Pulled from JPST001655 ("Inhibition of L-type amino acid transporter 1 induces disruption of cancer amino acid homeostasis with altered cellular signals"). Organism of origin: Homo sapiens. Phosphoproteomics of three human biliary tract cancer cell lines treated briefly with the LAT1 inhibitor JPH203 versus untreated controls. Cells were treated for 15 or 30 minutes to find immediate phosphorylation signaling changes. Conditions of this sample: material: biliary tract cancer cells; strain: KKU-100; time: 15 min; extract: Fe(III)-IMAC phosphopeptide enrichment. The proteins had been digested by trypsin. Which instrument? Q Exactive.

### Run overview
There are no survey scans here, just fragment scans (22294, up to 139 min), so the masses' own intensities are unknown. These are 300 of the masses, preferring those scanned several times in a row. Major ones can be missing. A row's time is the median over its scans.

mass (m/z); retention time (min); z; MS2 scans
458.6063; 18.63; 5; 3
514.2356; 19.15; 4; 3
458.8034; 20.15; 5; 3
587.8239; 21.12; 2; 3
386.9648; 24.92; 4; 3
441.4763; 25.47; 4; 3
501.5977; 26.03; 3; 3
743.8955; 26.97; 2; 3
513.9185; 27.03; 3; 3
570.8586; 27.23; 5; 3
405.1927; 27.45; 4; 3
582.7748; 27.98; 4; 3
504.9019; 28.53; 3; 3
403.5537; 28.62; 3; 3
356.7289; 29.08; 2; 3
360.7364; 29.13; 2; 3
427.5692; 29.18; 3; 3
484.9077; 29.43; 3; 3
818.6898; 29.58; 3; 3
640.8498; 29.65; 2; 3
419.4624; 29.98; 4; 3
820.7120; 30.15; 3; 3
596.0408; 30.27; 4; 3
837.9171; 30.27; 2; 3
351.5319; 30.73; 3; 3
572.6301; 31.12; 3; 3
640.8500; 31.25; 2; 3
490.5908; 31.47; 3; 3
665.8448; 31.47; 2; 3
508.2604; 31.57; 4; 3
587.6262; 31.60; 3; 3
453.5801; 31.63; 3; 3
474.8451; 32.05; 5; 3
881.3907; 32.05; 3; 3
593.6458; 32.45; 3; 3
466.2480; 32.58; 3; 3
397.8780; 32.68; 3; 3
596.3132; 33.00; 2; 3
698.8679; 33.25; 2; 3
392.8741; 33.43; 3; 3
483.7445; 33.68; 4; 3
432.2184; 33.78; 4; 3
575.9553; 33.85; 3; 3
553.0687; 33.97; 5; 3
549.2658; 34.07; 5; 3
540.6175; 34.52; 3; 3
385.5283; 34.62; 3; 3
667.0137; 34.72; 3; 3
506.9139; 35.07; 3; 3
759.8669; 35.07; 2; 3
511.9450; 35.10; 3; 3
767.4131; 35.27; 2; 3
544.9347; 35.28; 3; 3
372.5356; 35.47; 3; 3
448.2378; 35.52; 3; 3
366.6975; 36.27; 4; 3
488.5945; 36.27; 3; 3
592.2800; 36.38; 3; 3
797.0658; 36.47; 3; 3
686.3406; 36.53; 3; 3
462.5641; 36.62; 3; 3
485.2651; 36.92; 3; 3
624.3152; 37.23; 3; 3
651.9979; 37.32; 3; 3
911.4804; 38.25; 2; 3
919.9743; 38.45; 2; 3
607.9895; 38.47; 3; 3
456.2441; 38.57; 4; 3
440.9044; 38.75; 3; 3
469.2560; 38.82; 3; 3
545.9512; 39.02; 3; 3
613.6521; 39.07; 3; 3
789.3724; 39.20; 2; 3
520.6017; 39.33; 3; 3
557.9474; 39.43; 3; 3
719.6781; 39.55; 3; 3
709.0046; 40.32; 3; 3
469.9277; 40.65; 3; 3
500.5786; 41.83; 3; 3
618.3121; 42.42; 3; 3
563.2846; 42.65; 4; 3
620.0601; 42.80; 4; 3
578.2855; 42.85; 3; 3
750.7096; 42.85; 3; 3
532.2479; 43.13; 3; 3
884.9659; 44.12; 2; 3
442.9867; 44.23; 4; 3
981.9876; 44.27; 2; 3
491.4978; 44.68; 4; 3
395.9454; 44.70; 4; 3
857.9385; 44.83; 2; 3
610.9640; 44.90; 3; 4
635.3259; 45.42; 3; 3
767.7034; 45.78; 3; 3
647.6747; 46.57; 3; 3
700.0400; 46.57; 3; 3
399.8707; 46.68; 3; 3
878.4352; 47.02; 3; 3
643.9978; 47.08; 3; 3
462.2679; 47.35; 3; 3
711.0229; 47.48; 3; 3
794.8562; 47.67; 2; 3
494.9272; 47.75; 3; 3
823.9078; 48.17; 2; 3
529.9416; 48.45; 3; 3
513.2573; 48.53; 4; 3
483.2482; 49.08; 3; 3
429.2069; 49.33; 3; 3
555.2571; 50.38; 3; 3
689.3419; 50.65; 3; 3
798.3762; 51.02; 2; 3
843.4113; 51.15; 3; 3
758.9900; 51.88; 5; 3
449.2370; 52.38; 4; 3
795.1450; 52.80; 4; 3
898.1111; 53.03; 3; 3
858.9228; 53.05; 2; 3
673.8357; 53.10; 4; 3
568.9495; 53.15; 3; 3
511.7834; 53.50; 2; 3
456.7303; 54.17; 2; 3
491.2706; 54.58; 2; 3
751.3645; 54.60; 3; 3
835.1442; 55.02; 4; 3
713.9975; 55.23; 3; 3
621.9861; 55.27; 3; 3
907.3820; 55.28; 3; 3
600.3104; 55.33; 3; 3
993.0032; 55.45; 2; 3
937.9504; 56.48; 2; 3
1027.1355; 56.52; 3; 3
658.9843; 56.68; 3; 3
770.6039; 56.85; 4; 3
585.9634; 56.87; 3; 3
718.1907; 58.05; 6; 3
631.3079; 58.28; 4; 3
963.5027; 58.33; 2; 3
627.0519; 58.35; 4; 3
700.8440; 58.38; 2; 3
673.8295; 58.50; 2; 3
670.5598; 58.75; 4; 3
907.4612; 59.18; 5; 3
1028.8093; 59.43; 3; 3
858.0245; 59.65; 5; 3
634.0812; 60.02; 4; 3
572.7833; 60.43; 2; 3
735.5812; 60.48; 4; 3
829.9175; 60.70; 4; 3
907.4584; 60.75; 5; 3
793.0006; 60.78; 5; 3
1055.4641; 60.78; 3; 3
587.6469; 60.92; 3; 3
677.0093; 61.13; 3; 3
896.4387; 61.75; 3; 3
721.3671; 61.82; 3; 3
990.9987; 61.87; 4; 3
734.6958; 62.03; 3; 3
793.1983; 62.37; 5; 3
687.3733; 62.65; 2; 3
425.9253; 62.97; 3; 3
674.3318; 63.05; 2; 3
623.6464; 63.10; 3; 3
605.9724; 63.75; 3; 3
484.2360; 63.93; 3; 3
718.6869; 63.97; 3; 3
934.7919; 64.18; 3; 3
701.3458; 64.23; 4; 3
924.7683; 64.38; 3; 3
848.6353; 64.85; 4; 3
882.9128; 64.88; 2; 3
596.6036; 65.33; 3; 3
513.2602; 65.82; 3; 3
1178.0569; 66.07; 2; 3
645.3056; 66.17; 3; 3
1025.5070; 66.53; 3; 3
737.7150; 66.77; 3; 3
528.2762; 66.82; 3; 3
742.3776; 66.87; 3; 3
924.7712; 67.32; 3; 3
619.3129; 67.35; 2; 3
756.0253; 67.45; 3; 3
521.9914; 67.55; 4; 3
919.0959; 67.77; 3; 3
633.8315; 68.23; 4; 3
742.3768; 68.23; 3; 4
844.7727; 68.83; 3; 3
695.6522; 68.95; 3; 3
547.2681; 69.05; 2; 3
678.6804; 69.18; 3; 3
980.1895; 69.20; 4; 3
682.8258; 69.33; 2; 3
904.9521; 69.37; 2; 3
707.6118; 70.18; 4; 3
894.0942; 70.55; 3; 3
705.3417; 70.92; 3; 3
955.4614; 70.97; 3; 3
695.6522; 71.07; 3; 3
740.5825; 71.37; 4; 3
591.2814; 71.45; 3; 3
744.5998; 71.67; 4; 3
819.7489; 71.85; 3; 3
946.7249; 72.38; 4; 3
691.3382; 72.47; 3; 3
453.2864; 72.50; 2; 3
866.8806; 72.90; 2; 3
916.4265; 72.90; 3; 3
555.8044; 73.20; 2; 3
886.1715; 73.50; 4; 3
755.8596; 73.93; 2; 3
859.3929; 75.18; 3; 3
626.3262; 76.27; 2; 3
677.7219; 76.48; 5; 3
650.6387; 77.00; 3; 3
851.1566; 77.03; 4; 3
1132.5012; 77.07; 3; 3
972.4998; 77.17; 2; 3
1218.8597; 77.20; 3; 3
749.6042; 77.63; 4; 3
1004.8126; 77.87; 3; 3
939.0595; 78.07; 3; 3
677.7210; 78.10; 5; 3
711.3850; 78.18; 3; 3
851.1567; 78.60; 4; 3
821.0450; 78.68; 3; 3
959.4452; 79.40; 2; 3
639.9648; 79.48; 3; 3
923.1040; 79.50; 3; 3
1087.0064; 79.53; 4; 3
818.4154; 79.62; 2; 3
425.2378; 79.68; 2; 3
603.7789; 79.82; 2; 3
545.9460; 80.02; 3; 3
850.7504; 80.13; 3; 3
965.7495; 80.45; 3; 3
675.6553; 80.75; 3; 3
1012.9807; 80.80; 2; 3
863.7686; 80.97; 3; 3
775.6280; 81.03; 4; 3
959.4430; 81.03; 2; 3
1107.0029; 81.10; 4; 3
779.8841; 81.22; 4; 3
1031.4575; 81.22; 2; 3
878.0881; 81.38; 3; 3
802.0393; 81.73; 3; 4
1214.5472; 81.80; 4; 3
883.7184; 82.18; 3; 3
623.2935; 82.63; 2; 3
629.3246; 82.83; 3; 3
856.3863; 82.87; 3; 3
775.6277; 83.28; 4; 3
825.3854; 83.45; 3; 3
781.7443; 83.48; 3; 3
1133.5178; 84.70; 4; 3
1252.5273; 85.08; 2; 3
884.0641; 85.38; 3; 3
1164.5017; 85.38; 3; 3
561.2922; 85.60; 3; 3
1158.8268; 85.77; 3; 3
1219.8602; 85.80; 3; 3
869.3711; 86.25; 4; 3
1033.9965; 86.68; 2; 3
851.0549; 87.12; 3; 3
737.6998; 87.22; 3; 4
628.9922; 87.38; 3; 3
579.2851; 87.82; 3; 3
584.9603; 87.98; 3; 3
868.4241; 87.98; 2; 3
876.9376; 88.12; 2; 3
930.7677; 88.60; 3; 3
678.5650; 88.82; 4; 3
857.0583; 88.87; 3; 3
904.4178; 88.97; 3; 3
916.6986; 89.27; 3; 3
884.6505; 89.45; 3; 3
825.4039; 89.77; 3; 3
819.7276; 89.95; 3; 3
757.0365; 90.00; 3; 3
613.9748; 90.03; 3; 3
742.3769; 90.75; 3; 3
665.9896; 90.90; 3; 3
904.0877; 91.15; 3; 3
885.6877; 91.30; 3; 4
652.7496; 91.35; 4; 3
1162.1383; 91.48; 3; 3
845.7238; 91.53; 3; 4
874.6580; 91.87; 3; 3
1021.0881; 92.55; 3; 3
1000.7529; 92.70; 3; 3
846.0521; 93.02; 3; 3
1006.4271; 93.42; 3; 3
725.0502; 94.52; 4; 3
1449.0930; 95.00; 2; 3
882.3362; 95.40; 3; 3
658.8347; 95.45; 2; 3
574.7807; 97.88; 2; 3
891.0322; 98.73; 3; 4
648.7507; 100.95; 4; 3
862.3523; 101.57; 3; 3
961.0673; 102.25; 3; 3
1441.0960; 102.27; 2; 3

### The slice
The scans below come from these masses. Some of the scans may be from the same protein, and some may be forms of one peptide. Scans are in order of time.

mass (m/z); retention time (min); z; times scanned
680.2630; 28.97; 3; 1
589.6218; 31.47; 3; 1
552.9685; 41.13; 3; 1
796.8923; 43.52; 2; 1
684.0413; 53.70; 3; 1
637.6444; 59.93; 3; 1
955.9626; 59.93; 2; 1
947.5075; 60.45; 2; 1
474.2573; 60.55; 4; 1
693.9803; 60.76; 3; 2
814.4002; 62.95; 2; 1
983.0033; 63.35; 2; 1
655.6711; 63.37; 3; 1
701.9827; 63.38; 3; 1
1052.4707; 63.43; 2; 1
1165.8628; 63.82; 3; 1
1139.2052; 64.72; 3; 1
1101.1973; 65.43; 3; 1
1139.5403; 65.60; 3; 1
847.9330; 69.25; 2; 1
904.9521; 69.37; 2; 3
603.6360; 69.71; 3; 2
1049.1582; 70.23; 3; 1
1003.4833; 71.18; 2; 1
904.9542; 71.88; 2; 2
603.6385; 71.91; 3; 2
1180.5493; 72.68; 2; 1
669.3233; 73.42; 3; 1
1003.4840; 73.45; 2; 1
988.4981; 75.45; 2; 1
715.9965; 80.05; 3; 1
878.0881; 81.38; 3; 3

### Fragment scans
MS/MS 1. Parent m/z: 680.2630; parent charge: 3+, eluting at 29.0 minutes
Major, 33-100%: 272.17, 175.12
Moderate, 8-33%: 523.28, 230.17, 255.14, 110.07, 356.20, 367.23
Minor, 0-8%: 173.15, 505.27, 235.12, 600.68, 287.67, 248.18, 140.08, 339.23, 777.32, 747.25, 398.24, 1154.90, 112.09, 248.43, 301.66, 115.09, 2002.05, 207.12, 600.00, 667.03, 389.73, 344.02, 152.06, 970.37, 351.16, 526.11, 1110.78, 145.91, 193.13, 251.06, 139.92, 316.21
Best hit: [TMT6plex]-HSS[Phospho]PHQS[Phospho]EDEEDPR
Probability correct: 70%
Could also be: [TMT6plex]-HS[Phospho]SPHQS[Phospho]EDEEDPR (prob. 15%)
The fragments leave the site open.
Source protein: Glycogen [starch] synthase, muscle (GYS1, P13807)
Peak labels for the first candidate: 272.17 [y2], 175.12 [y1], 523.28 [b3-H3PO4], 230.17 [intact tag], 255.14 [y2-NH3], 110.07 [immonium H], 367.23 [b1], 235.12 [internal PH], 339.23 [a1], 112.09 [immonium R-NH3], 207.12 [internal PH-CO]

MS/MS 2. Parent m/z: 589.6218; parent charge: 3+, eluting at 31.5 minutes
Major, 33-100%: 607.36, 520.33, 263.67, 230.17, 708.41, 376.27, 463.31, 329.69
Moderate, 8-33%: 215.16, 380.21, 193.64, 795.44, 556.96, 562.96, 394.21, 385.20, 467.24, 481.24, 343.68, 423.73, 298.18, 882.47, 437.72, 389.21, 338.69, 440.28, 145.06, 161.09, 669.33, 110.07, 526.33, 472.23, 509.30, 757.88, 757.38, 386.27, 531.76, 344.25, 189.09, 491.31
Best hit: [TMT6plex]-RAS[Phospho]C[Carbamidomethyl]TSSTSGSK[TMT6plex]
Probability correct: 99%
Source protein: Glycogen [starch] synthase, muscle (GYS1, P13807)
Peak labels: 607.36 [y4], 520.33 [y3], 263.67 [b3-H3PO4²⁺], 230.17 [intact tag], 708.41 [y5], 376.27 [y1], 463.31 [y2], 193.64 [b1²⁺], 795.44 [y6], 556.96 [p-H3PO4³⁺], 394.21 [b5-H3PO4²⁺], 481.24 [b7-H3PO4²⁺], 343.68 [b4-H3PO4²⁺], 882.47 [y7], 437.72 [b6-H3PO4²⁺], 389.21 [y6-H2O²⁺], 440.28 [b2-NH3], 145.06 [internal SG], 161.09 [internal TS-CO], 526.33 [b3-H3PO4], 386.27 [b1], 531.76 [b8-H3PO4²⁺], 189.09 [internal TS]

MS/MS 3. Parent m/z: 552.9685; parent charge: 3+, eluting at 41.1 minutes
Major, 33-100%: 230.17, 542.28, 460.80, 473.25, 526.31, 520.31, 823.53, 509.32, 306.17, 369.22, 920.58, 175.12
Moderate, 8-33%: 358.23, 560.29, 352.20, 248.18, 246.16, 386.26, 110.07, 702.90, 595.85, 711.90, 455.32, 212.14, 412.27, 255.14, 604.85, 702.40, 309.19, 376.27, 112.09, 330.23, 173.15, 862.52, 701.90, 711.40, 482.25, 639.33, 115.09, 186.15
Best hit: [TMT6plex]-QDS[Phospho]PPPK[TMT6plex]PPR
Probability correct: 99%
Source protein: Tyrosine-protein phosphatase non-receptor type 12 (PTPN12, Q05209)
Peak labels: 230.17 [intact tag], 542.28 [b3-H3PO4], 460.80 [y6²⁺], 473.25 [b2], 520.31 [p-H3PO4³⁺], 823.53 [y5], 509.32 [y7²⁺], 369.22 [y3], 920.58 [y6], 175.12 [y1], 358.23 [b1], 352.20 [y3-NH3], 595.85 [b7-H3PO4²⁺], 455.32 [internal PK[TMT6plex]], 412.27 [y5²⁺], 255.14 [y2-NH3], 112.09 [immonium R-NH3], 330.23 [a1], 639.33 [b4-H3PO4]

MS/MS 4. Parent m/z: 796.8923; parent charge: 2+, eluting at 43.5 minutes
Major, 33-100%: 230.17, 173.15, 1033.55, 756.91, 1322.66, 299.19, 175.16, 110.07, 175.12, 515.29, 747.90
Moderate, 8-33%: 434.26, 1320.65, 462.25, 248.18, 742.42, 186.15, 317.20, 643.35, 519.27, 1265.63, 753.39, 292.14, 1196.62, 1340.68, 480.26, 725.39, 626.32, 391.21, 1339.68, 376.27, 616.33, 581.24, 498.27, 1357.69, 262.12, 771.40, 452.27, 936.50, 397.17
Best hit: [TMT6plex]-S[Phospho]YPGHVQPATAR
Probability correct: 99%
Source protein: Protein Hook homolog 3 (HOOK3, Q86VS8)
Peak labels: 230.17 [intact tag], 1033.55 [y10], 110.07 [immonium H], 175.12 [y1], 515.29 [y5], 747.90 [p-H3PO4²⁺], 462.25 [b2-H3PO4], 742.42 [y7], 643.35 [y6], 519.27 [internal PGHVQ], 753.39 [b5-H3PO4], 292.14 [internal PGH], 1196.62 [y11], 725.39 [y7-NH3], 626.32 [y6-NH3], 391.21 [internal PGHV], 616.33 [b4-H3PO4], 498.27 [y5-NH3], 936.50 [y9], 397.17 [b1]

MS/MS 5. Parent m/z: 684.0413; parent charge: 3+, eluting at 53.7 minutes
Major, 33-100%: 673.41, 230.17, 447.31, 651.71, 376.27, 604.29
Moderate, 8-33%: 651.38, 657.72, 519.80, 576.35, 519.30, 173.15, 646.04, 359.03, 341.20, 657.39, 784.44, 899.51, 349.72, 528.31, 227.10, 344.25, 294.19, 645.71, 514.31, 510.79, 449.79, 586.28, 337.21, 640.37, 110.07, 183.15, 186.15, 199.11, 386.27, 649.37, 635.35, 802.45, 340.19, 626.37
Best hit: [TMT6plex]-RSRS[Phospho]PLELEPEAK[TMT6plex]
Probability correct: 85%
Could also be: [TMT6plex]-RS[Phospho]RSPLELEPEAK[TMT6plex] (prob. 10%)
The fragments leave the site open.
Source protein: DNA damage-binding protein 2 (DDB2, Q92466)
Peak labels for the first candidate: 673.41 [y4], 230.17 [intact tag], 447.31 [y2], 651.71 [p-H3PO4³⁺ iso1], 376.27 [y1], 651.38 [p-H3PO4³⁺], 519.80 [b7-H3PO4²⁺ iso1], 576.35 [y3], 519.30 [b7-H3PO4²⁺], 784.44 [y5-H2O], 349.72 [b4-H3PO4²⁺], 337.21 [y4²⁺], 640.37 [b9-H3PO4²⁺], 386.27 [b1], 802.45 [y5], 340.19 [internal PLE]

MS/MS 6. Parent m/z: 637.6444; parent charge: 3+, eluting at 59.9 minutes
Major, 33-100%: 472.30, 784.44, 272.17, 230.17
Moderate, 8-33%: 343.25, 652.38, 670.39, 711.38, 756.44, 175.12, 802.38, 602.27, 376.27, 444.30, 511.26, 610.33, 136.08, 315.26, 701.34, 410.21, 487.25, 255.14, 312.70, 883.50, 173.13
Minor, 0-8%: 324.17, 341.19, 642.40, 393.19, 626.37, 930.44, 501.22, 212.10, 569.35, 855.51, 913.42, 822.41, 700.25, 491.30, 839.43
Best hit: [TMT6plex]-LEPTNVQTVTC[Carbamidomethyl]S[Phospho]PR
Probability correct: 99%
Source protein: Cell division control protein 6 homolog (CDC6, Q99741)
Peak labels: 472.30 [b2], 784.44 [b5], 272.17 [y2], 230.17 [intact tag], 343.25 [b1], 652.38 [b4-H2O], 670.39 [b4], 756.44 [a5], 175.12 [y1], 802.38 [y7-H3PO4], 602.27 [y5-H3PO4], 444.30 [a2], 315.26 [a1], 701.34 [y6-H3PO4], 255.14 [y2-NH3], 883.50 [b6], 341.19 [y3-H3PO4], 642.40 [a4], 930.44 [y8-H3PO4], 501.22 [y4-H3PO4], 569.35 [b3], 855.51 [a6], 700.25 [y5]

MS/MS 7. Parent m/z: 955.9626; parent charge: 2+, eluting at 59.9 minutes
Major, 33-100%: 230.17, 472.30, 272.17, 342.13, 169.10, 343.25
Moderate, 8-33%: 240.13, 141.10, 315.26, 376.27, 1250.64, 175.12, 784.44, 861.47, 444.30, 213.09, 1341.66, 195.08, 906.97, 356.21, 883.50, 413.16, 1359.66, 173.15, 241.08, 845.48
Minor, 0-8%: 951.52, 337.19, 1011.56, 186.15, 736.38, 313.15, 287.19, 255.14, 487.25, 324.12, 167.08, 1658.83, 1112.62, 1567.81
The same neutral mass as scan 6, at another charge and at about the same time. Shared peaks include that scan's b1, b2, b5, b6, y1 and y2.
Best hit: [TMT6plex]-LEPTNVQTVTC[Carbamidomethyl]S[Phospho]PR
Probability correct: 90%
Could also be: [TMT6plex]-LEPTNVQTVT[Phospho]C[Carbamidomethyl]SPR (prob. 5%)
The fragments leave the site open.
Source protein: Cell division control protein 6 homolog (CDC6, Q99741)
Peak labels for the first candidate: 230.17 [intact tag], 472.30 [b2], 272.17 [y2], 343.25 [b1], 315.26 [a1], 175.12 [y1], 784.44 [b5], 444.30 [a2], 1341.66 [y12-H3PO4], 906.97 [p-H3PO4²⁺], 883.50 [b6], 1011.56 [b7], 313.15 [internal PTN], 255.14 [y2-NH3], 1112.62 [b8]

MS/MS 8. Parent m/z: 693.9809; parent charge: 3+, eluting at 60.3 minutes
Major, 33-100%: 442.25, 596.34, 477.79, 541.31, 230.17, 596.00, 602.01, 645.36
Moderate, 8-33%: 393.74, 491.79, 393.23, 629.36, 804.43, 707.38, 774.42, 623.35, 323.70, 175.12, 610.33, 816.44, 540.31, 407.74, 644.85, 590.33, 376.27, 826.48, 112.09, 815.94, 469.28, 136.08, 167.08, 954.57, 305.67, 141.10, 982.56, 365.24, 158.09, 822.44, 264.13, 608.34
Best hit: [TMT6plex]-YPRPAS[Phospho]VPPS[Phospho]PS[Phospho]LSR
Probability correct: 25%
Could also be: [TMT6plex]-YPRPAS[Phospho]VPPS[Phospho]PSLS[Phospho]R (prob. 25%)
The fragments leave the site open.
Source protein: Glycogen [starch] synthase, muscle (GYS1, P13807), if the peptide is right
Peak labels for the first candidate: 442.25 [b6-H3PO4²⁺], 541.31 [y5-H3PO4], 230.17 [intact tag], 491.79 [b7-H3PO4²⁺], 393.23 [b1], 629.36 [b3-NH3], 323.70 [b3²⁺], 175.12 [y1], 540.31 [b8-H3PO4²⁺], 407.74 [b5²⁺], 112.09 [immonium R-NH3], 136.08 [immonium Y], 982.56 [b7-H3PO4], 365.24 [a1], 158.09 [y1-NH3]

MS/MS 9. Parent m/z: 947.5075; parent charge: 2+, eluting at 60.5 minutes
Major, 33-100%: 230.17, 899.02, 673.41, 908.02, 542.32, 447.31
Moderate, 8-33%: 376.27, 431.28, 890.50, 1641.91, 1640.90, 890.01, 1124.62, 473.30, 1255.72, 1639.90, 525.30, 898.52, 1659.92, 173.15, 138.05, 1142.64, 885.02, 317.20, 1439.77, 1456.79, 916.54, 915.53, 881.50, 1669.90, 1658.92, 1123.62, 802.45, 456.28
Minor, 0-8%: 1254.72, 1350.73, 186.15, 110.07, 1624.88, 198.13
Against scan 5, this peptide measures about 156.10 Da lighter. The peaks in common include that scan's y1, y2, y4 and y5.
Best hit: [TMT6plex]-SRS[Phospho]PLELEPEAK[TMT6plex]
Probability correct: 99%
Source protein: DNA damage-binding protein 2 (DDB2, Q92466)
Peak labels: 230.17 [intact tag], 673.41 [y4], 542.32 [b3-H3PO4], 447.31 [y2], 376.27 [y1], 473.30 [b2], 898.52 [p-H3PO4²⁺], 317.20 [b1], 916.54 [y6 iso1], 915.53 [y6], 881.50 [b6-H3PO4], 1123.62 [b8-H3PO4], 802.45 [y5], 456.28 [b2-NH3], 1254.72 [y9]

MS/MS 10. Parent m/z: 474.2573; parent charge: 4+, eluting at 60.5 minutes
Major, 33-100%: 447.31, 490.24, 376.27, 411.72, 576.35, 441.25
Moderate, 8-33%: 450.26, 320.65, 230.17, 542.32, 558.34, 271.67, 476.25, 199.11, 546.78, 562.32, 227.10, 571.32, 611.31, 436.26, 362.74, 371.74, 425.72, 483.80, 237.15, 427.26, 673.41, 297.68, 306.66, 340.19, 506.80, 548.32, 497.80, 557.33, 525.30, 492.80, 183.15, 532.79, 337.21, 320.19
Same neutral mass as scan 9, in a different charge state and at about the same time. Shared peaks include that scan's y1, y2 and y4.
Best hit: [TMT6plex]-SRS[Phospho]PLELEPEAK[TMT6plex]
Probability correct: 90%
Could also be: [TMT6plex]-S[Phospho]RSPLELEPEAK[TMT6plex] (prob. 10%)
The fragments leave the site open.
Source protein: DNA damage-binding protein 2 (DDB2, Q92466)
Peak labels for the first candidate: 447.31 [y2], 490.24 [b6²⁺], 376.27 [y1], 576.35 [y3], 441.25 [b6-H3PO4²⁺], 320.65 [b3²⁺], 230.17 [intact tag], 542.32 [b3-H3PO4], 558.34 [y3-H2O], 271.67 [b3-H3PO4²⁺], 199.11 [internal EP-CO], 546.78 [b7²⁺], 562.32 [b8-H3PO4²⁺], 227.10 [internal EP], 611.31 [b8²⁺], 425.72 [b5²⁺], 237.15 [b2²⁺], 673.41 [y4], 340.19 [internal PLE], 497.80 [b7-H3PO4²⁺], 337.21 [y4²⁺], 320.19 [b4-H3PO4²⁺]

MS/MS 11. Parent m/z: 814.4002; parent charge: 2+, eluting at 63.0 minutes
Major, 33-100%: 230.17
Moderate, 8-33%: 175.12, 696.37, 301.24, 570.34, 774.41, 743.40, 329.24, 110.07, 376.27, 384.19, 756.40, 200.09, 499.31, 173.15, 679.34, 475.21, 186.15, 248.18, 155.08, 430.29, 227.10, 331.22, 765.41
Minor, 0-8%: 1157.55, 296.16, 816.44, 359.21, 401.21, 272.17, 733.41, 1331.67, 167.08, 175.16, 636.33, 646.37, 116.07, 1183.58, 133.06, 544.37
Best hit: [TMT6plex]-VTS[Phospho]FSTPPTPER
Probability correct: 75%
Could also be: [TMT6plex]-VTSFS[Phospho]TPPTPER (prob. 10%); [TMT6plex]-VTSFST[Phospho]PPTPER (prob. 10%)
The fragments leave the site open.
Source protein: Uncharacterized protein KIAA0930 (KIAA0930, Q6ICG6)
Peak labels for the first candidate: 230.17 [intact tag], 175.12 [y1], 696.37 [y6], 301.24 [a1], 329.24 [b1], 384.19 [y3-NH3], 499.31 [b3-H3PO4], 679.34 [y6-NH3], 430.29 [b2], 765.41 [p-H3PO4²⁺], 296.16 [internal TPP], 401.21 [y3], 733.41 [b5-H3PO4], 646.37 [b4-H3PO4]

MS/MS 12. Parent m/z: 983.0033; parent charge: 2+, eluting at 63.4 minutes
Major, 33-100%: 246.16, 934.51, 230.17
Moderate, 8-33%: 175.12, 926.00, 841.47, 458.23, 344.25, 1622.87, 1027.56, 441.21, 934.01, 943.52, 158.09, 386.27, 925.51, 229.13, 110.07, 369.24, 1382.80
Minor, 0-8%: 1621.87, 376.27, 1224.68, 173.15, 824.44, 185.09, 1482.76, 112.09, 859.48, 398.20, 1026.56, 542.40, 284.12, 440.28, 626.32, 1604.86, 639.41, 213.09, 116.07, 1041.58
Best hit: [TMT6plex]-RALS[Phospho]SDSILSPAPDAR
Probability correct: 55%
Could also be: [TMT6plex]-RALSS[Phospho]DSILSPAPDAR (prob. 35%); [TMT6plex]-RALSSDS[Phospho]ILSPAPDAR (prob. 10%)
The fragments leave the site open.
Source protein: Mitotic interactor and substrate of PLK1 (MISP, Q8IVT2)
Peak labels for the first candidate: 246.16 [y2], 230.17 [intact tag], 175.12 [y1], 841.47 [b6-H3PO4], 458.23 [y4], 1622.87 [b14-H3PO4 iso1], 441.21 [y4-NH3], 934.01 [p-H3PO4²⁺], 158.09 [y1-NH3], 386.27 [b1], 229.13 [y2-NH3], 1621.87 [b14-H3PO4], 185.09 [internal SP], 112.09 [immonium R-NH3], 1026.56 [y10], 542.40 [a3], 284.12 [internal APD], 440.28 [b2-NH3], 626.32 [y6], 639.41 [b4-H3PO4], 213.09 [internal PD], 1041.58 [b8-H3PO4]

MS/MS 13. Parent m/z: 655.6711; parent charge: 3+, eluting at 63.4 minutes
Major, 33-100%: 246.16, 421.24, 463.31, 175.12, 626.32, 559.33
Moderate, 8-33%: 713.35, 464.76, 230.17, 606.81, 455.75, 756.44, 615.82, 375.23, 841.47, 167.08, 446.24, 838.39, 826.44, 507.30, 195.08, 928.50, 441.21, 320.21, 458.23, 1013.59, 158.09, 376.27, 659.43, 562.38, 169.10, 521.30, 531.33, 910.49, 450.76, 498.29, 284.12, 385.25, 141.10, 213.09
Best hit: [TMT6plex]-RALS[Phospho]SDSILSPAPDAR
Probability correct: 90%
Could also be: [TMT6plex]-RALSS[Phospho]DSILSPAPDAR (prob. 10%)
The fragments leave the site open.
Source protein: Mitotic interactor and substrate of PLK1 (MISP, Q8IVT2)
Peak labels for the first candidate: 246.16 [y2], 421.24 [b6-H3PO4²⁺], 175.12 [y1], 626.32 [y6], 713.35 [y7], 464.76 [b7-H3PO4²⁺], 230.17 [intact tag], 841.47 [b6-H3PO4], 826.44 [y8], 928.50 [b7-H3PO4], 441.21 [y4-NH3], 320.21 [b4-H3PO4²⁺], 458.23 [y4], 158.09 [y1-NH3], 169.10 [internal PA], 521.30 [b8-H3PO4²⁺], 284.12 [internal APD], 141.10 [internal PA-CO], 213.09 [internal PD]

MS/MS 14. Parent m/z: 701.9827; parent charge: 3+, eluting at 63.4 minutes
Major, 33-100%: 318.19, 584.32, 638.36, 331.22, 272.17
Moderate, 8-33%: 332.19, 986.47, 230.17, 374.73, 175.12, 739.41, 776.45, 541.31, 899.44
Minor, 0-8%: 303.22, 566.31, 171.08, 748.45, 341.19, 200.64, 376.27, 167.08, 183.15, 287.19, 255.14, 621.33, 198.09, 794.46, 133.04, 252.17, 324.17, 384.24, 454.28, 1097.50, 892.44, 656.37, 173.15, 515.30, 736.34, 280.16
Best hit: [TMT6plex]-TPSS[Phospho]PLQSC[Carbamidomethyl]TPSLS[Phospho]PR
Probability correct: 95%
Source protein: Adrenocortical dysplasia protein homolog (ACD, Q96AP0)
Peak labels: 584.32 [b4-H3PO4], 638.36 [y6-H3PO4], 331.22 [b1], 272.17 [y2], 986.47 [y9-H3PO4], 230.17 [intact tag], 175.12 [y1], 739.41 [y7-H3PO4], 541.31 [y5-H3PO4], 899.44 [y8-H3PO4], 303.22 [a1], 341.19 [y3-H3PO4], 255.14 [y2-NH3], 794.46 [b6-H3PO4], 133.04 [immonium C(cam)], 454.28 [y4-H3PO4], 892.44 [b6], 515.30 [b3], 736.34 [y6]

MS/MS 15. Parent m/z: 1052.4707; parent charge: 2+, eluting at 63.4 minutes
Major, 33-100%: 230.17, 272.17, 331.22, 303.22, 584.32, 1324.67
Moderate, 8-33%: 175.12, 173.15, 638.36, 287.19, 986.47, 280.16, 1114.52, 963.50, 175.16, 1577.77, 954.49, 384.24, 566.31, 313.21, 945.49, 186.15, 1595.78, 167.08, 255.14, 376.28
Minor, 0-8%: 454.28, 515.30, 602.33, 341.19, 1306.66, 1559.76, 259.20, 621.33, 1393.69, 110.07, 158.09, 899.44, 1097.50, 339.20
Same neutral mass as scan 14, at another charge and at about the same time. The peaks in common include that scan's b1, b3, y1 and y2.
Best hit: [TMT6plex]-TPSS[Phospho]PLQSC[Carbamidomethyl]TPSLS[Phospho]PR
Probability correct: 98%
Source protein: Adrenocortical dysplasia protein homolog (ACD, Q96AP0)
Peak labels: 230.17 [intact tag], 272.17 [y2], 331.22 [b1], 303.22 [a1], 584.32 [b4-H3PO4], 1324.67 [y12-H3PO4], 175.12 [y1], 638.36 [y6-H3PO4], 986.47 [y9-H3PO4], 1114.52 [y10-H3PO4], 255.14 [y2-NH3], 454.28 [y4-H3PO4], 515.30 [b3], 341.19 [y3-H3PO4], 158.09 [y1-NH3], 899.44 [y8-H3PO4], 339.20 [internal PLQ]

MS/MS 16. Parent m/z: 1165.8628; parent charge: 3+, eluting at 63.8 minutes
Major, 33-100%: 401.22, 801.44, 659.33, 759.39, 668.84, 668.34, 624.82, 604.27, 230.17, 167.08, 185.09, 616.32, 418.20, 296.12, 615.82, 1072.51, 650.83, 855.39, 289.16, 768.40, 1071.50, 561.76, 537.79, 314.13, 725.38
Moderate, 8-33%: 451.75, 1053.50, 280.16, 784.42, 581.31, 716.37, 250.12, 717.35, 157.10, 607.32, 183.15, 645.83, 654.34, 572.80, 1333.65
Best hit: [TMT6plex]-RNSVDTATSSSLSTPSEPLS[Phospho]PTSS[Phospho]LGEERN
Probability correct: 25%
Could also be: [TMT6plex]-RNSVDTATSSSLSTPSEPLS[Phospho]PTS[Phospho]SLGEERN (prob. 15%); [TMT6plex]-RNSVDTATSSSLSTPSEPLS[Phospho]PT[Phospho]SSLGEERN (prob. 15%); [TMT6plex]-RNSVDTATSSSLST[Phospho]PSEPLSPTSS[Phospho]LGEERN (prob. 5%)
The fragments leave the site open.
Source protein: Glycogen [starch] synthase, muscle (GYS1, P13807), if the peptide is right
Peak labels for the first candidate: 401.22 [b5²⁺], 801.44 [b5], 659.33 [b11-H2O²⁺], 759.39 [b13-H2O²⁺], 668.84 [b11²⁺ iso1], 668.34 [b11²⁺], 624.82 [b10²⁺], 604.27 [y5], 230.17 [intact tag], 167.08 [internal PS-H2O], 185.09 [internal PS], 616.32 [b10-H2O²⁺ iso1], 418.20 [y3], 296.12 [internal PSE-H2O], 615.82 [b10-H2O²⁺], 1072.51 [y10-H3PO4 iso1], 289.16 [y2], 768.40 [b13²⁺], 1071.50 [y10-H3PO4], 537.79 [b8²⁺], 314.13 [internal PSE], 451.75 [b6²⁺], 784.42 [b5-NH3], 581.31 [b9²⁺], 716.37 [b12-NH3²⁺], 717.35 [y6], 157.10 [internal PS-CO]

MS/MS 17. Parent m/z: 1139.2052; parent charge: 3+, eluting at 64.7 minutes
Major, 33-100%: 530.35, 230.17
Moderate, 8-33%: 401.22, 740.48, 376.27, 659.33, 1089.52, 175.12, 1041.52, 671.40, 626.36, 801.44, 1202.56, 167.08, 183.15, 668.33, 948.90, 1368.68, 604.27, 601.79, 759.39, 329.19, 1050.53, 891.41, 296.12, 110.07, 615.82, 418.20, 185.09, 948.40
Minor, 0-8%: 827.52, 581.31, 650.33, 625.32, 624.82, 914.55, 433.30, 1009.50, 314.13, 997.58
Best hit: [TMT6plex]-RNSVDTATSSSLSTPSEPLS[Phospho]PTSSLGEERN
Probability correct: 45%
Could also be: [TMT6plex]-RNSVDTATSSS[Phospho]LSTPSEPLSPTSSLGEERN (prob. 15%); [TMT6plex]-RNSVDTATSS[Phospho]SLSTPSEPLSPTSSLGEERN (prob. 10%); [TMT6plex]-RNSVDTATSSSLS[Phospho]TPSEPLSPTSSLGEERN (prob. 10%)
The fragments leave the site open.
Source protein: Glycogen [starch] synthase, muscle (GYS1, P13807)
Peak labels for the first candidate: 230.17 [intact tag], 401.22 [b5²⁺], 659.33 [b11-H2O²⁺], 1089.52 [y10], 801.44 [b5], 668.33 [b11²⁺], 1368.68 [y13-H3PO4], 604.27 [y5], 759.39 [b13-H2O²⁺], 891.41 [y8], 296.12 [internal PSE-H2O], 615.82 [b10-H2O²⁺], 418.20 [y3], 581.31 [b9²⁺], 625.32 [b10²⁺ iso1], 624.82 [b10²⁺], 314.13 [internal PSE]

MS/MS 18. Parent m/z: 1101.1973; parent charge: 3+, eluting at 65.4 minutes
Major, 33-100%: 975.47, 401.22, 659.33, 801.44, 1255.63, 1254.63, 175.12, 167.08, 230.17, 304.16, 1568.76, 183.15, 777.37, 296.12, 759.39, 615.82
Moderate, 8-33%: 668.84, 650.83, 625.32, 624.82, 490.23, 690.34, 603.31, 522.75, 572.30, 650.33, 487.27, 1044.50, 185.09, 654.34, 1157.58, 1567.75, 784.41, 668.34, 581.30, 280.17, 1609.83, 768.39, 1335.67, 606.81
Best hit: [TMT6plex]-RNSVDTATSSSLSTPSEPLS[Phospho]PTSSLGEER
Probability correct: 70%
Could also be: [TMT6plex]-RNSVDTATSSSLSTPSEPLSPT[Phospho]SSLGEER (prob. 25%)
The fragments leave the site open.
Source protein: Glycogen [starch] synthase, muscle (GYS1, P13807)
Peak labels for the first candidate: 975.47 [y9], 401.22 [b5²⁺], 659.33 [b11-H2O²⁺], 801.44 [b5], 1255.63 [y12-H3PO4 iso1], 1254.63 [y12-H3PO4], 175.12 [y1], 167.08 [internal PS-H2O], 230.17 [intact tag], 304.16 [y2], 777.37 [y7], 759.39 [b13-H2O²⁺], 615.82 [b10-H2O²⁺], 668.84 [b11²⁺ iso1], 625.32 [b10²⁺ iso1], 624.82 [b10²⁺], 490.23 [y4], 690.34 [y6], 603.31 [y5], 522.75 [y10-H3PO4²⁺], 572.30 [b9-H2O²⁺], 487.27 [b7²⁺], 1044.50 [y10-H3PO4], 185.09 [internal PS], 1157.58 [y11-H3PO4], 1567.75 [y15-H3PO4], 784.41 [b5-NH3], 668.34 [b11²⁺], 581.30 [b9²⁺], 768.39 [b13²⁺], 1335.67 [b11]

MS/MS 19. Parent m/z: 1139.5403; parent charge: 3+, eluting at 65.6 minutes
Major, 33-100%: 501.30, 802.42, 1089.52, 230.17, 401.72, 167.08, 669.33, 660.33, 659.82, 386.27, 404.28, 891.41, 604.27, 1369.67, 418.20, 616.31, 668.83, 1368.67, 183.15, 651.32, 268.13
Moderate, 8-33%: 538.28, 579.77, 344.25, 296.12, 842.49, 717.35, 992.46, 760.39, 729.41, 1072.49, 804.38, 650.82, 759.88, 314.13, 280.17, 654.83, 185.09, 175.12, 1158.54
Best hit: [TMT6plex]-RN[Deamidated]SVDTATSSSLSTPSEPLS[Phospho]PTSSLGEERN
Probability correct: 90%
Source protein: Glycogen [starch] synthase, muscle (GYS1, P13807)
Peak labels: 501.30 [b2], 802.42 [b5], 1089.52 [y10], 230.17 [intact tag], 401.72 [b5²⁺], 167.08 [internal PS-H2O], 669.33 [b11²⁺ iso1], 660.33 [b11-H2O²⁺ iso1], 659.82 [b11-H2O²⁺], 386.27 [b1], 891.41 [y8], 604.27 [y5], 1369.67 [y13-H3PO4 iso1], 418.20 [y3], 616.31 [b10-H2O²⁺], 668.83 [b11²⁺], 1368.67 [y13-H3PO4], 538.28 [b8²⁺], 579.77 [y11-H3PO4²⁺], 296.12 [internal PSE-H2O], 717.35 [y6], 992.46 [y9], 760.39 [b13-H2O²⁺ iso1], 1072.49 [y10-NH3], 804.38 [y7], 759.88 [b13-H2O²⁺], 314.13 [internal PSE], 185.09 [internal PS], 1158.54 [y11-H3PO4]

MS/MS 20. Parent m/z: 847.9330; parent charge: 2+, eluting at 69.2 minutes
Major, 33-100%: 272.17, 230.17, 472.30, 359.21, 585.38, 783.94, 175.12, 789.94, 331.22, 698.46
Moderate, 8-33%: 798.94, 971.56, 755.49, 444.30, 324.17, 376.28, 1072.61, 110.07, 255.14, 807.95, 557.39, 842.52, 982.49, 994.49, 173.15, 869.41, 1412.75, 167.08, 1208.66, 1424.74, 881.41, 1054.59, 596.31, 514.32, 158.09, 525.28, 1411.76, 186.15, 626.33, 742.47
Best hit: [TMT6plex]-ELILGSETPSS[Phospho]PR
Probability correct: 85%
Could also be: [TMT6plex]-ELILGSETPS[Phospho]SPR (prob. 10%)
The fragments leave the site open.
Source protein: Adrenocortical dysplasia protein homolog (ACD, Q96AP0)
Peak labels for the first candidate: 272.17 [y2], 230.17 [intact tag], 472.30 [b2], 359.21 [b1], 585.38 [b3], 175.12 [y1], 331.22 [a1], 698.46 [b4], 798.94 [p-H3PO4²⁺], 971.56 [b7], 755.49 [b5], 444.30 [a2], 1072.61 [b8], 255.14 [y2-NH3], 557.39 [a3], 842.52 [b6], 1054.59 [b8-H2O], 158.09 [y1-NH3], 525.28 [y5-H3PO4], 626.33 [y6-H3PO4]

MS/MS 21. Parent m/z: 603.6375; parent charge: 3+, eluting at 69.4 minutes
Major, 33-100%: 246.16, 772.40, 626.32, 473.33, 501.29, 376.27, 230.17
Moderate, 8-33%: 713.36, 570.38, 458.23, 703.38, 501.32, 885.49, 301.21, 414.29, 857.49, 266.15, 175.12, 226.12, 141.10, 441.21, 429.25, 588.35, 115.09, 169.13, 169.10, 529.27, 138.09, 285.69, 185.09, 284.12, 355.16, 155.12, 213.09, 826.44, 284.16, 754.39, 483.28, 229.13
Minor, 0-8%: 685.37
Compared with scan 13, this peptide measures about 156.10 Da lighter. The peaks in common include scan 13's y1, y2, y4, y6, y7 and y8.
Best hit: [TMT6plex]-ALSSDS[Phospho]ILSPAPDAR
Probability correct: 99%
Source protein: Mitotic interactor and substrate of PLK1 (MISP, Q8IVT2)
Peak labels: 246.16 [y2], 772.40 [b6-H3PO4], 626.32 [y6], 473.33 [a3], 230.17 [intact tag], 713.36 [y7], 458.23 [y4], 703.38 [b5], 501.32 [b3], 885.49 [b7-H3PO4], 301.21 [b1], 414.29 [b2], 266.15 [internal PAP], 175.12 [y1], 141.10 [internal PA-CO], 441.21 [y4-NH3], 588.35 [b4], 169.10 [internal PA], 529.27 [y5], 185.09 [internal SP], 284.12 [internal APD], 355.16 [internal APDA], 213.09 [internal PD], 826.44 [y8], 229.13 [y2-NH3], 685.37 [b5-H2O]

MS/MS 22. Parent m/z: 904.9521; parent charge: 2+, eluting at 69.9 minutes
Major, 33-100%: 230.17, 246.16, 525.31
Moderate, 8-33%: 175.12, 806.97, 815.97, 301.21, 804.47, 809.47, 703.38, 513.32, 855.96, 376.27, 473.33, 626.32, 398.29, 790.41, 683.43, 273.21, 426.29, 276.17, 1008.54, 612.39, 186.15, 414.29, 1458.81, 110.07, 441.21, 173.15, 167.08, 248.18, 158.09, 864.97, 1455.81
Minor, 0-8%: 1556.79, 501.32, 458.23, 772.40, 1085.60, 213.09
The same neutral mass as scan 21, in a different charge state and at about the same time. A modification may sit on another residue here, which would move the fragments between the two sites. The peaks in common include scan 21's b1, b2, b3, b5, y1, y2, y4 and y6.
Best hit: [TMT6plex]-ALSSDSILS[Phospho]PAPDAR
Probability correct: 98%
Source protein: Mitotic interactor and substrate of PLK1 (MISP, Q8IVT2)
Peak labels: 230.17 [intact tag], 246.16 [y2], 175.12 [y1], 301.21 [b1], 703.38 [b5], 855.96 [p-H3PO4²⁺], 473.33 [a3], 626.32 [y6], 790.41 [b6], 273.21 [a1], 1008.54 [y10-H3PO4], 414.29 [b2], 441.21 [y4-NH3], 158.09 [y1-NH3], 501.32 [b3], 458.23 [y4], 772.40 [b6-H2O], 1085.60 [b9-H3PO4], 213.09 [internal PD]

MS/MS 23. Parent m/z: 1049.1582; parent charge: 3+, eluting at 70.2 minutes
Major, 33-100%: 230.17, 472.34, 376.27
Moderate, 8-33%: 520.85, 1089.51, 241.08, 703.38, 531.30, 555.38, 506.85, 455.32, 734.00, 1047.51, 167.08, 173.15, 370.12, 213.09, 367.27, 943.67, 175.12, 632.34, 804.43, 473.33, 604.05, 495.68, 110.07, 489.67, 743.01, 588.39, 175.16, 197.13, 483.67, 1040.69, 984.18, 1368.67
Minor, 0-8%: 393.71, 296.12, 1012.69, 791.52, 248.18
Best hit: [TMT6plex]-SVDTATSSSLSTPSEPLS[Phospho]PTSSLGEERN
Probability correct: 35%
Could also be: [TMT6plex]-SVDTATS[Phospho]SSLSTPSEPLSPTSSLGEERN (prob. 5%)
The fragments leave the site open.
Source protein: Glycogen [starch] synthase, muscle (GYS1, P13807), if the peptide is right
Peak labels for the first candidate: 230.17 [intact tag], 1089.51 [y10], 703.38 [b5], 531.30 [b3], 1047.51 [b9-H2O], 632.34 [b4], 804.43 [b6], 1368.67 [y13-H3PO4]

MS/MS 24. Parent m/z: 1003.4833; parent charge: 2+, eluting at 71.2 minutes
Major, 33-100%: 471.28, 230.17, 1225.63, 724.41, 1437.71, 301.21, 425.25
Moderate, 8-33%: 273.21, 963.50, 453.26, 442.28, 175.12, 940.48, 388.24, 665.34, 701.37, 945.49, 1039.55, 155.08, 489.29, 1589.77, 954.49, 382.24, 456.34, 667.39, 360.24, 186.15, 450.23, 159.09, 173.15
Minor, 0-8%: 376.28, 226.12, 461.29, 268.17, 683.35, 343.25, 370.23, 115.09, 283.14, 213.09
Best hit: [TMT6plex]-AST[Phospho]PDWVSEGPQPGLR
Probability correct: 98%
Source protein: Mitotic interactor and substrate of PLK1 (MISP, Q8IVT2)
Peak labels: 471.28 [b3-H3PO4], 230.17 [intact tag], 1225.63 [y11], 724.41 [y7], 1437.71 [y13], 301.21 [b1], 425.25 [y4-NH3], 273.21 [a1], 442.28 [y4], 175.12 [y1], 940.48 [y9], 388.24 [b2], 1039.55 [y10], 155.08 [internal GP], 954.49 [p-H3PO4²⁺], 667.39 [y6], 360.24 [a2], 159.09 [immonium W], 226.12 [internal PQ], 268.17 [internal PGL], 683.35 [b5-H3PO4], 370.23 [b2-H2O], 283.14 [internal GPQ], 213.09 [internal PD]

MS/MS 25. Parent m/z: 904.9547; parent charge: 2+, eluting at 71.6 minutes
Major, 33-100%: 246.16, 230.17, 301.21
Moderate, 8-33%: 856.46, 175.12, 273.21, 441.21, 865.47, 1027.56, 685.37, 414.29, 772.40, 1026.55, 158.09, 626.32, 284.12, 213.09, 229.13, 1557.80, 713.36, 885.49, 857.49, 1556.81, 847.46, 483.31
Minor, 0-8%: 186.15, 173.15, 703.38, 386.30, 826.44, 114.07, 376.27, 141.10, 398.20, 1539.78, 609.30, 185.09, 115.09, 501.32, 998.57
Same neutral mass as scan 21, in a different charge state, but 2 min later. A modification may sit on another residue here, which would move the fragments between the two sites. Recurring here: scan 21's b1, b2, b3, y1, y2, y6, y7 and y8.
Best hit: [TMT6plex]-ALSS[Phospho]DSILSPAPDAR
Probability correct: 55%
Could also be: [TMT6plex]-ALSSDS[Phospho]ILSPAPDAR (prob. 40%)
The fragments leave the site open.
Source protein: Mitotic interactor and substrate of PLK1 (MISP, Q8IVT2)
Peak labels for the first candidate: 246.16 [y2], 230.17 [intact tag], 301.21 [b1], 175.12 [y1], 273.21 [a1], 441.21 [y4-NH3], 685.37 [b5-H3PO4], 414.29 [b2], 772.40 [b6-H3PO4], 1026.55 [y10], 158.09 [y1-NH3], 626.32 [y6], 284.12 [internal APD], 213.09 [internal PD], 229.13 [y2-NH3], 713.36 [y7], 885.49 [b7-H3PO4], 483.31 [b3-H2O], 386.30 [a2], 826.44 [y8], 609.30 [y6-NH3], 185.09 [internal SP], 501.32 [b3], 998.57 [b8-H3PO4]

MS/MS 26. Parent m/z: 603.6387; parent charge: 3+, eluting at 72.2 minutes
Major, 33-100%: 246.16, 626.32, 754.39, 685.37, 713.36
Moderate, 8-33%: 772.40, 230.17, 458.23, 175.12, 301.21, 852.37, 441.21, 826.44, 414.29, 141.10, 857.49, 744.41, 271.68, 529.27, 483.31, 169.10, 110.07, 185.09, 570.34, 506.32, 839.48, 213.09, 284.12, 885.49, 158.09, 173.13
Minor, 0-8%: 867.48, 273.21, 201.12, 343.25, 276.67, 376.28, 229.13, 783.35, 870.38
The same precursor as scan 21, but 3 min later. A modification may sit on another residue here, which would move the fragments between the two sites. Recurring here: that scan's b2, y1, y2, y4, y5, y6, y7 and y8.
Best hit: [TMT6plex]-ALS[Phospho]SDSILSPAPDAR
Probability correct: 75%
Could also be: [TMT6plex]-ALSS[Phospho]DSILSPAPDAR (prob. 25%)
The fragments leave the site open.
Source protein: Mitotic interactor and substrate of PLK1 (MISP, Q8IVT2)
Peak labels for the first candidate: 246.16 [y2], 626.32 [y6], 685.37 [b5-H3PO4], 713.36 [y7], 772.40 [b6-H3PO4], 230.17 [intact tag], 458.23 [y4], 175.12 [y1], 301.21 [b1], 852.37 [b6-H2O], 441.21 [y4-NH3], 826.44 [y8], 414.29 [b2], 141.10 [internal PA-CO], 529.27 [y5], 483.31 [b3-H3PO4], 169.10 [internal PA], 185.09 [internal SP], 570.34 [b4-H3PO4], 213.09 [internal PD], 284.12 [internal APD], 885.49 [b7-H3PO4], 158.09 [y1-NH3], 173.13 [internal SI-CO], 273.21 [a1], 201.12 [internal SI], 229.13 [y2-NH3], 783.35 [b5], 870.38 [b6]

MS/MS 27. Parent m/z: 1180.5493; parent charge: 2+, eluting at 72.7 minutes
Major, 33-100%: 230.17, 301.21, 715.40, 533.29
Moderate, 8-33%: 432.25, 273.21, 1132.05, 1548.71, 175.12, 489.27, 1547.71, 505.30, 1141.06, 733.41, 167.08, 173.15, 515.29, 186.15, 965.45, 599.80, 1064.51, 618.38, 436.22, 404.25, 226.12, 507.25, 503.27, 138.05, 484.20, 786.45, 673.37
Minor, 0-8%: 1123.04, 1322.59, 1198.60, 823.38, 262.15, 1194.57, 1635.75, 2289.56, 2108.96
Best hit: [TMT6plex]-AMTLS[Phospho]PQEEVAAGQMASSSR
Probability correct: 99%
Source protein: Transforming acidic coiled-coil-containing protein 3 (TACC3, Q9Y6A5)
Peak labels: 230.17 [intact tag], 301.21 [b1], 715.40 [b5-H3PO4], 533.29 [b3], 432.25 [b2], 273.21 [a1], 1548.71 [y15 iso1], 175.12 [y1], 1547.71 [y15], 505.30 [a3], 515.29 [b3-H2O], 965.45 [y10], 1064.51 [y11], 436.22 [y4], 404.25 [a2], 226.12 [internal PQ], 507.25 [y5], 484.20 [internal PQEE], 1322.59 [y13], 1198.60 [b9-H3PO4], 823.38 [y8], 262.15 [y2]

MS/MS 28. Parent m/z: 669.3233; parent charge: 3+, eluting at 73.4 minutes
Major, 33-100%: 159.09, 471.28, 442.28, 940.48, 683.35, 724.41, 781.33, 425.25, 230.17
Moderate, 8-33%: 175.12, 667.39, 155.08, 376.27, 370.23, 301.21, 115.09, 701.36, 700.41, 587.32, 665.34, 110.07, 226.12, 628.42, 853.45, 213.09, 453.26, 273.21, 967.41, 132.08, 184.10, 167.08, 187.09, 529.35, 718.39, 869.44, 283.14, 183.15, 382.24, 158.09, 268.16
Same neutral mass as scan 24, at another charge, but 2 min later. A modification may sit on another residue here, which would move the fragments between the two sites. Recurring here: that scan's b1, y1, y4, y6, y7 and y9.
Best hit: [TMT6plex]-AS[Phospho]TPDWVSEGPQPGLR
Probability correct: 55%
Could also be: [TMT6plex]-AST[Phospho]PDWVSEGPQPGLR (prob. 45%)
The fragments leave the site open.
Source protein: Mitotic interactor and substrate of PLK1 (MISP, Q8IVT2)
Peak labels for the first candidate: 159.09 [immonium W], 471.28 [b3-H3PO4], 442.28 [y4], 940.48 [y9], 683.35 [b5-H3PO4], 724.41 [y7], 781.33 [b5], 425.25 [y4-NH3], 230.17 [intact tag], 175.12 [y1], 667.39 [y6], 155.08 [internal GP], 370.23 [b2-H3PO4], 301.21 [b1], 226.12 [internal PQ], 853.45 [y8], 213.09 [internal PD], 273.21 [a1], 967.41 [b6], 869.44 [b6-H3PO4], 283.14 [internal GPQ], 158.09 [y1-NH3], 268.16 [internal PGL]

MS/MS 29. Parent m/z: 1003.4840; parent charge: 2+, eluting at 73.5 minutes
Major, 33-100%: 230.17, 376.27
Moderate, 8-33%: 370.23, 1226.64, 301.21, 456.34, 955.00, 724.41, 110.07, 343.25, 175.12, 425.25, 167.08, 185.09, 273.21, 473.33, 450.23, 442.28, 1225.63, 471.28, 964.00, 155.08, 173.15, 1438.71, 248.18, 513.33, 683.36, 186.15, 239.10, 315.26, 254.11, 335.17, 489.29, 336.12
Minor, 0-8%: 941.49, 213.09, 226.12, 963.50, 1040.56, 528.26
The same precursor as scan 24, but 2 min later. A modification may sit on another residue here, which would move the fragments between the two sites. The peaks in common include that scan's b1, y1, y4, y7 and y11.
Best hit: [TMT6plex]-AS[Phospho]TPDWVSEGPQPGLR
Probability correct: 65%
Could also be: [TMT6plex]-AST[Phospho]PDWVSEGPQPGLR (prob. 25%)
The fragments leave the site open.
Source protein: Mitotic interactor and substrate of PLK1 (MISP, Q8IVT2)
Peak labels for the first candidate: 230.17 [intact tag], 370.23 [b2-H3PO4], 301.21 [b1], 724.41 [y7], 175.12 [y1], 425.25 [y4-NH3], 273.21 [a1], 442.28 [y4], 1225.63 [y11], 471.28 [b3-H3PO4], 683.36 [b5-H3PO4]

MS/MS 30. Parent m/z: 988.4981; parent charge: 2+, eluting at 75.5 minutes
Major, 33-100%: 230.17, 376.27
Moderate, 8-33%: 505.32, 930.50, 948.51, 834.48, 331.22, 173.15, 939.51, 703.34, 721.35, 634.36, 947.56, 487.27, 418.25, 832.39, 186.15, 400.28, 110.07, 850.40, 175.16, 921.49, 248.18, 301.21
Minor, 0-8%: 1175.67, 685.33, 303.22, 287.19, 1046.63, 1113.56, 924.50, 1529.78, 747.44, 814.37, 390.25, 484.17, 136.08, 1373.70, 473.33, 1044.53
Best hit: [TMT6plex]-TSS[Phospho]TDEVLSLEEK[TMT6plex]
Probability correct: 75%
Could also be: [TMT6plex]-TSST[Phospho]DEVLSLEEK[TMT6plex] (prob. 20%)
The fragments leave the site open.
Source protein: Isoform E47 of Transcription factor E2-alpha (TCF3, P15923-2)
Peak labels for the first candidate: 230.17 [intact tag], 376.27 [y1], 505.32 [y2], 834.48 [y5], 331.22 [b1], 939.51 [p-H3PO4²⁺], 703.34 [b5-H3PO4], 634.36 [y3], 947.56 [y6], 487.27 [b3-H3PO4], 418.25 [b2], 832.39 [b6-H3PO4], 1175.67 [y8], 303.22 [a1], 1046.63 [y7], 747.44 [y4], 390.25 [a2], 1373.70 [b11-H3PO4], 1044.53 [b8-H3PO4]

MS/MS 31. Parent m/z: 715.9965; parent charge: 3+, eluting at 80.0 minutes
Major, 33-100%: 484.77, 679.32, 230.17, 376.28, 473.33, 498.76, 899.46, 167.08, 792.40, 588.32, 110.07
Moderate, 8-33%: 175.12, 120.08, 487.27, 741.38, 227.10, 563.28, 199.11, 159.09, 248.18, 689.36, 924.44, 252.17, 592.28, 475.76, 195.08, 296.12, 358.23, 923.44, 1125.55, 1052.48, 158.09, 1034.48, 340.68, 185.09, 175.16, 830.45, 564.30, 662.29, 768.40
Best hit: [TMT6plex]-QETELS[Phospho]PEMISSGSWR
Probability correct: 99%
Source protein: Phenylalanine--tRNA ligase alpha subunit (FARSA, Q9Y285)
Peak labels: 679.32 [y6], 230.17 [intact tag], 899.46 [b6-H3PO4], 792.40 [y7], 588.32 [b3], 175.12 [y1], 487.27 [b2], 159.09 [immonium W], 592.28 [y5], 358.23 [b1], 923.44 [y8], 1125.55 [b8-H3PO4], 1052.48 [y9], 158.09 [y1-NH3], 1034.48 [y9-H2O], 830.45 [b5], 662.29 [y6-NH3]

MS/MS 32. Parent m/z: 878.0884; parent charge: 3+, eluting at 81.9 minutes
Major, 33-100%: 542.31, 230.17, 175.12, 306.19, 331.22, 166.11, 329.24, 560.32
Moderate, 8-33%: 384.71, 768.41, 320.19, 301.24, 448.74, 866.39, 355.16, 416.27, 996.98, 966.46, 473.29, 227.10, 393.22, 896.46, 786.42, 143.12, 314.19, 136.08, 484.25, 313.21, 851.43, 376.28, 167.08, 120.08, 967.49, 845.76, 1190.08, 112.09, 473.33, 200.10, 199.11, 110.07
Best hit: [TMT6plex]-VSGS[Phospho]PEQAVEENLSSYSLDRR
Probability correct: 90%
Source protein: Transforming acidic coiled-coil-containing protein 3 (TACC3, Q9Y6A5)
Peak labels: 542.31 [b4-H3PO4], 230.17 [intact tag], 175.12 [y1], 331.22 [y2], 166.11 [y2²⁺], 329.24 [b1], 768.41 [b6-H3PO4], 301.24 [a1], 448.74 [y7²⁺], 866.39 [b6], 355.16 [internal PEQ], 416.27 [b2], 996.98 [y17²⁺], 966.46 [y8-NH3], 473.29 [b3], 227.10 [internal PE], 896.46 [y7], 314.19 [y2-NH3], 136.08 [immonium Y], 313.21 [y2-H2O], 112.09 [immonium R-NH3], 200.10 [internal QA], 199.11 [internal PE-CO]

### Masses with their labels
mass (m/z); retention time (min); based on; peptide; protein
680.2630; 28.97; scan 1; [TMT6plex]-HSS[Phospho]PHQS[Phospho]EDEEDPR (site uncertain); GYS1
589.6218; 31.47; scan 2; [TMT6plex]-RAS[Phospho]C[Carbamidomethyl]TSSTSGSK[TMT6plex]; GYS1
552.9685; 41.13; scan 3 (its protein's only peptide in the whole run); [TMT6plex]-QDS[Phospho]PPPK[TMT6plex]PPR; PTPN12 (rests on one peptide)
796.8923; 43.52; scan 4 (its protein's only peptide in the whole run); [TMT6plex]-S[Phospho]YPGHVQPATAR; HOOK3 (rests on one peptide)
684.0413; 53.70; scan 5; [TMT6plex]-RSRS[Phospho]PLELEPEAK[TMT6plex] (site uncertain); DDB2
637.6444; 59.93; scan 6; [TMT6plex]-LEPTNVQTVTC[Carbamidomethyl]S[Phospho]PR; CDC6
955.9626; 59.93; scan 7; [TMT6plex]-LEPTNVQTVTC[Carbamidomethyl]S[Phospho]PR (site uncertain); CDC6
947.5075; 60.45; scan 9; [TMT6plex]-SRS[Phospho]PLELEPEAK[TMT6plex]; DDB2
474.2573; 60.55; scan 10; [TMT6plex]-SRS[Phospho]PLELEPEAK[TMT6plex] (site uncertain); DDB2
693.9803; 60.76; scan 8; [TMT6plex]-YPRPAS[Phospho]VPPS[Phospho]PS[Phospho]LSR (only a guess); GYS1, if the peptide is right
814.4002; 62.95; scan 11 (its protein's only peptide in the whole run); [TMT6plex]-VTS[Phospho]FSTPPTPER (site uncertain); KIAA0930 (rests on one peptide)
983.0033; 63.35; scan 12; [TMT6plex]-RALS[Phospho]SDSILSPAPDAR (site uncertain); MISP
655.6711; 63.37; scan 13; [TMT6plex]-RALS[Phospho]SDSILSPAPDAR (site uncertain); MISP
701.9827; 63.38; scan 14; [TMT6plex]-TPSS[Phospho]PLQSC[Carbamidomethyl]TPSLS[Phospho]PR; ACD
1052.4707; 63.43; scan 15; [TMT6plex]-TPSS[Phospho]PLQSC[Carbamidomethyl]TPSLS[Phospho]PR; ACD
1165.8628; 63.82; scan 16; [TMT6plex]-RNSVDTATSSSLSTPSEPLS[Phospho]PTSS[Phospho]LGEERN (only a guess); GYS1, if the peptide is right
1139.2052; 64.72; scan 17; [TMT6plex]-RNSVDTATSSSLSTPSEPLS[Phospho]PTSSLGEERN (site uncertain); GYS1
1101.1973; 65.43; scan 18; [TMT6plex]-RNSVDTATSSSLSTPSEPLS[Phospho]PTSSLGEER (site uncertain); GYS1
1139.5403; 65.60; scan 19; [TMT6plex]-RN[Deamidated]SVDTATSSSLSTPSEPLS[Phospho]PTSSLGEERN; GYS1
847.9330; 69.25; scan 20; [TMT6plex]-ELILGSETPSS[Phospho]PR (site uncertain); ACD
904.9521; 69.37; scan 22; [TMT6plex]-ALSSDSILS[Phospho]PAPDAR; MISP
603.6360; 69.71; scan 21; [TMT6plex]-ALSSDS[Phospho]ILSPAPDAR; MISP
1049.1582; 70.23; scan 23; [TMT6plex]-SVDTATSSSLSTPSEPLS[Phospho]PTSSLGEERN (only a guess); GYS1, if the peptide is right
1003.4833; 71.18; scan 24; [TMT6plex]-AST[Phospho]PDWVSEGPQPGLR; MISP
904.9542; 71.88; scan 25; [TMT6plex]-ALSS[Phospho]DSILSPAPDAR (site uncertain); MISP
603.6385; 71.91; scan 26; [TMT6plex]-ALS[Phospho]SDSILSPAPDAR (site uncertain); MISP
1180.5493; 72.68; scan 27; [TMT6plex]-AMTLS[Phospho]PQEEVAAGQMASSSR; TACC3
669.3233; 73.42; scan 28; [TMT6plex]-AS[Phospho]TPDWVSEGPQPGLR (site uncertain); MISP
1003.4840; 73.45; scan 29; [TMT6plex]-AS[Phospho]TPDWVSEGPQPGLR (site uncertain); MISP
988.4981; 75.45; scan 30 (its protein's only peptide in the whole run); [TMT6plex]-TSS[Phospho]TDEVLSLEEK[TMT6plex] (site uncertain); TCF3 (rests on one peptide)
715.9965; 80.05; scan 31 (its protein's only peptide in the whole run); [TMT6plex]-QETELS[Phospho]PEMISSGSWR; FARSA (rests on one peptide)
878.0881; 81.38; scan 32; [TMT6plex]-VSGS[Phospho]PEQAVEENLSSYSLDRR; TACC3

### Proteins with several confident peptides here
- Scans 1, 2, 17, 18 and 19: 4 peptides of Glycogen [starch] synthase, muscle (GYS1, P13807). These scans cover residues 651-664 and 696-737 of its 737 residues. Scans 8, 16 and 23 may belong here too.
- Scans 5, 9 and 10: 2 peptides of DNA damage-binding protein 2 (DDB2, Q92466). These scans cover residues 23-35 of its 427 residues.
- Scans 12, 13, 21, 22, 24, 25, 26, 28 and 29: 3 peptides of Mitotic interactor and substrate of PLK1 (MISP, Q8IVT2). These scans cover residues 375-406 of its 679 residues.
- Scans 14, 15 and 20: 2 peptides of Adrenocortical dysplasia protein homolog (ACD, Q96AP0). These scans cover residues 15-27 and 336-351 of its 458 residues.
- Scans 27 and 32: 2 peptides of Transforming acidic coiled-coil-containing protein 3 (TACC3, Q9Y6A5). These scans cover residues 174-194 and 313-332 of its 838 residues.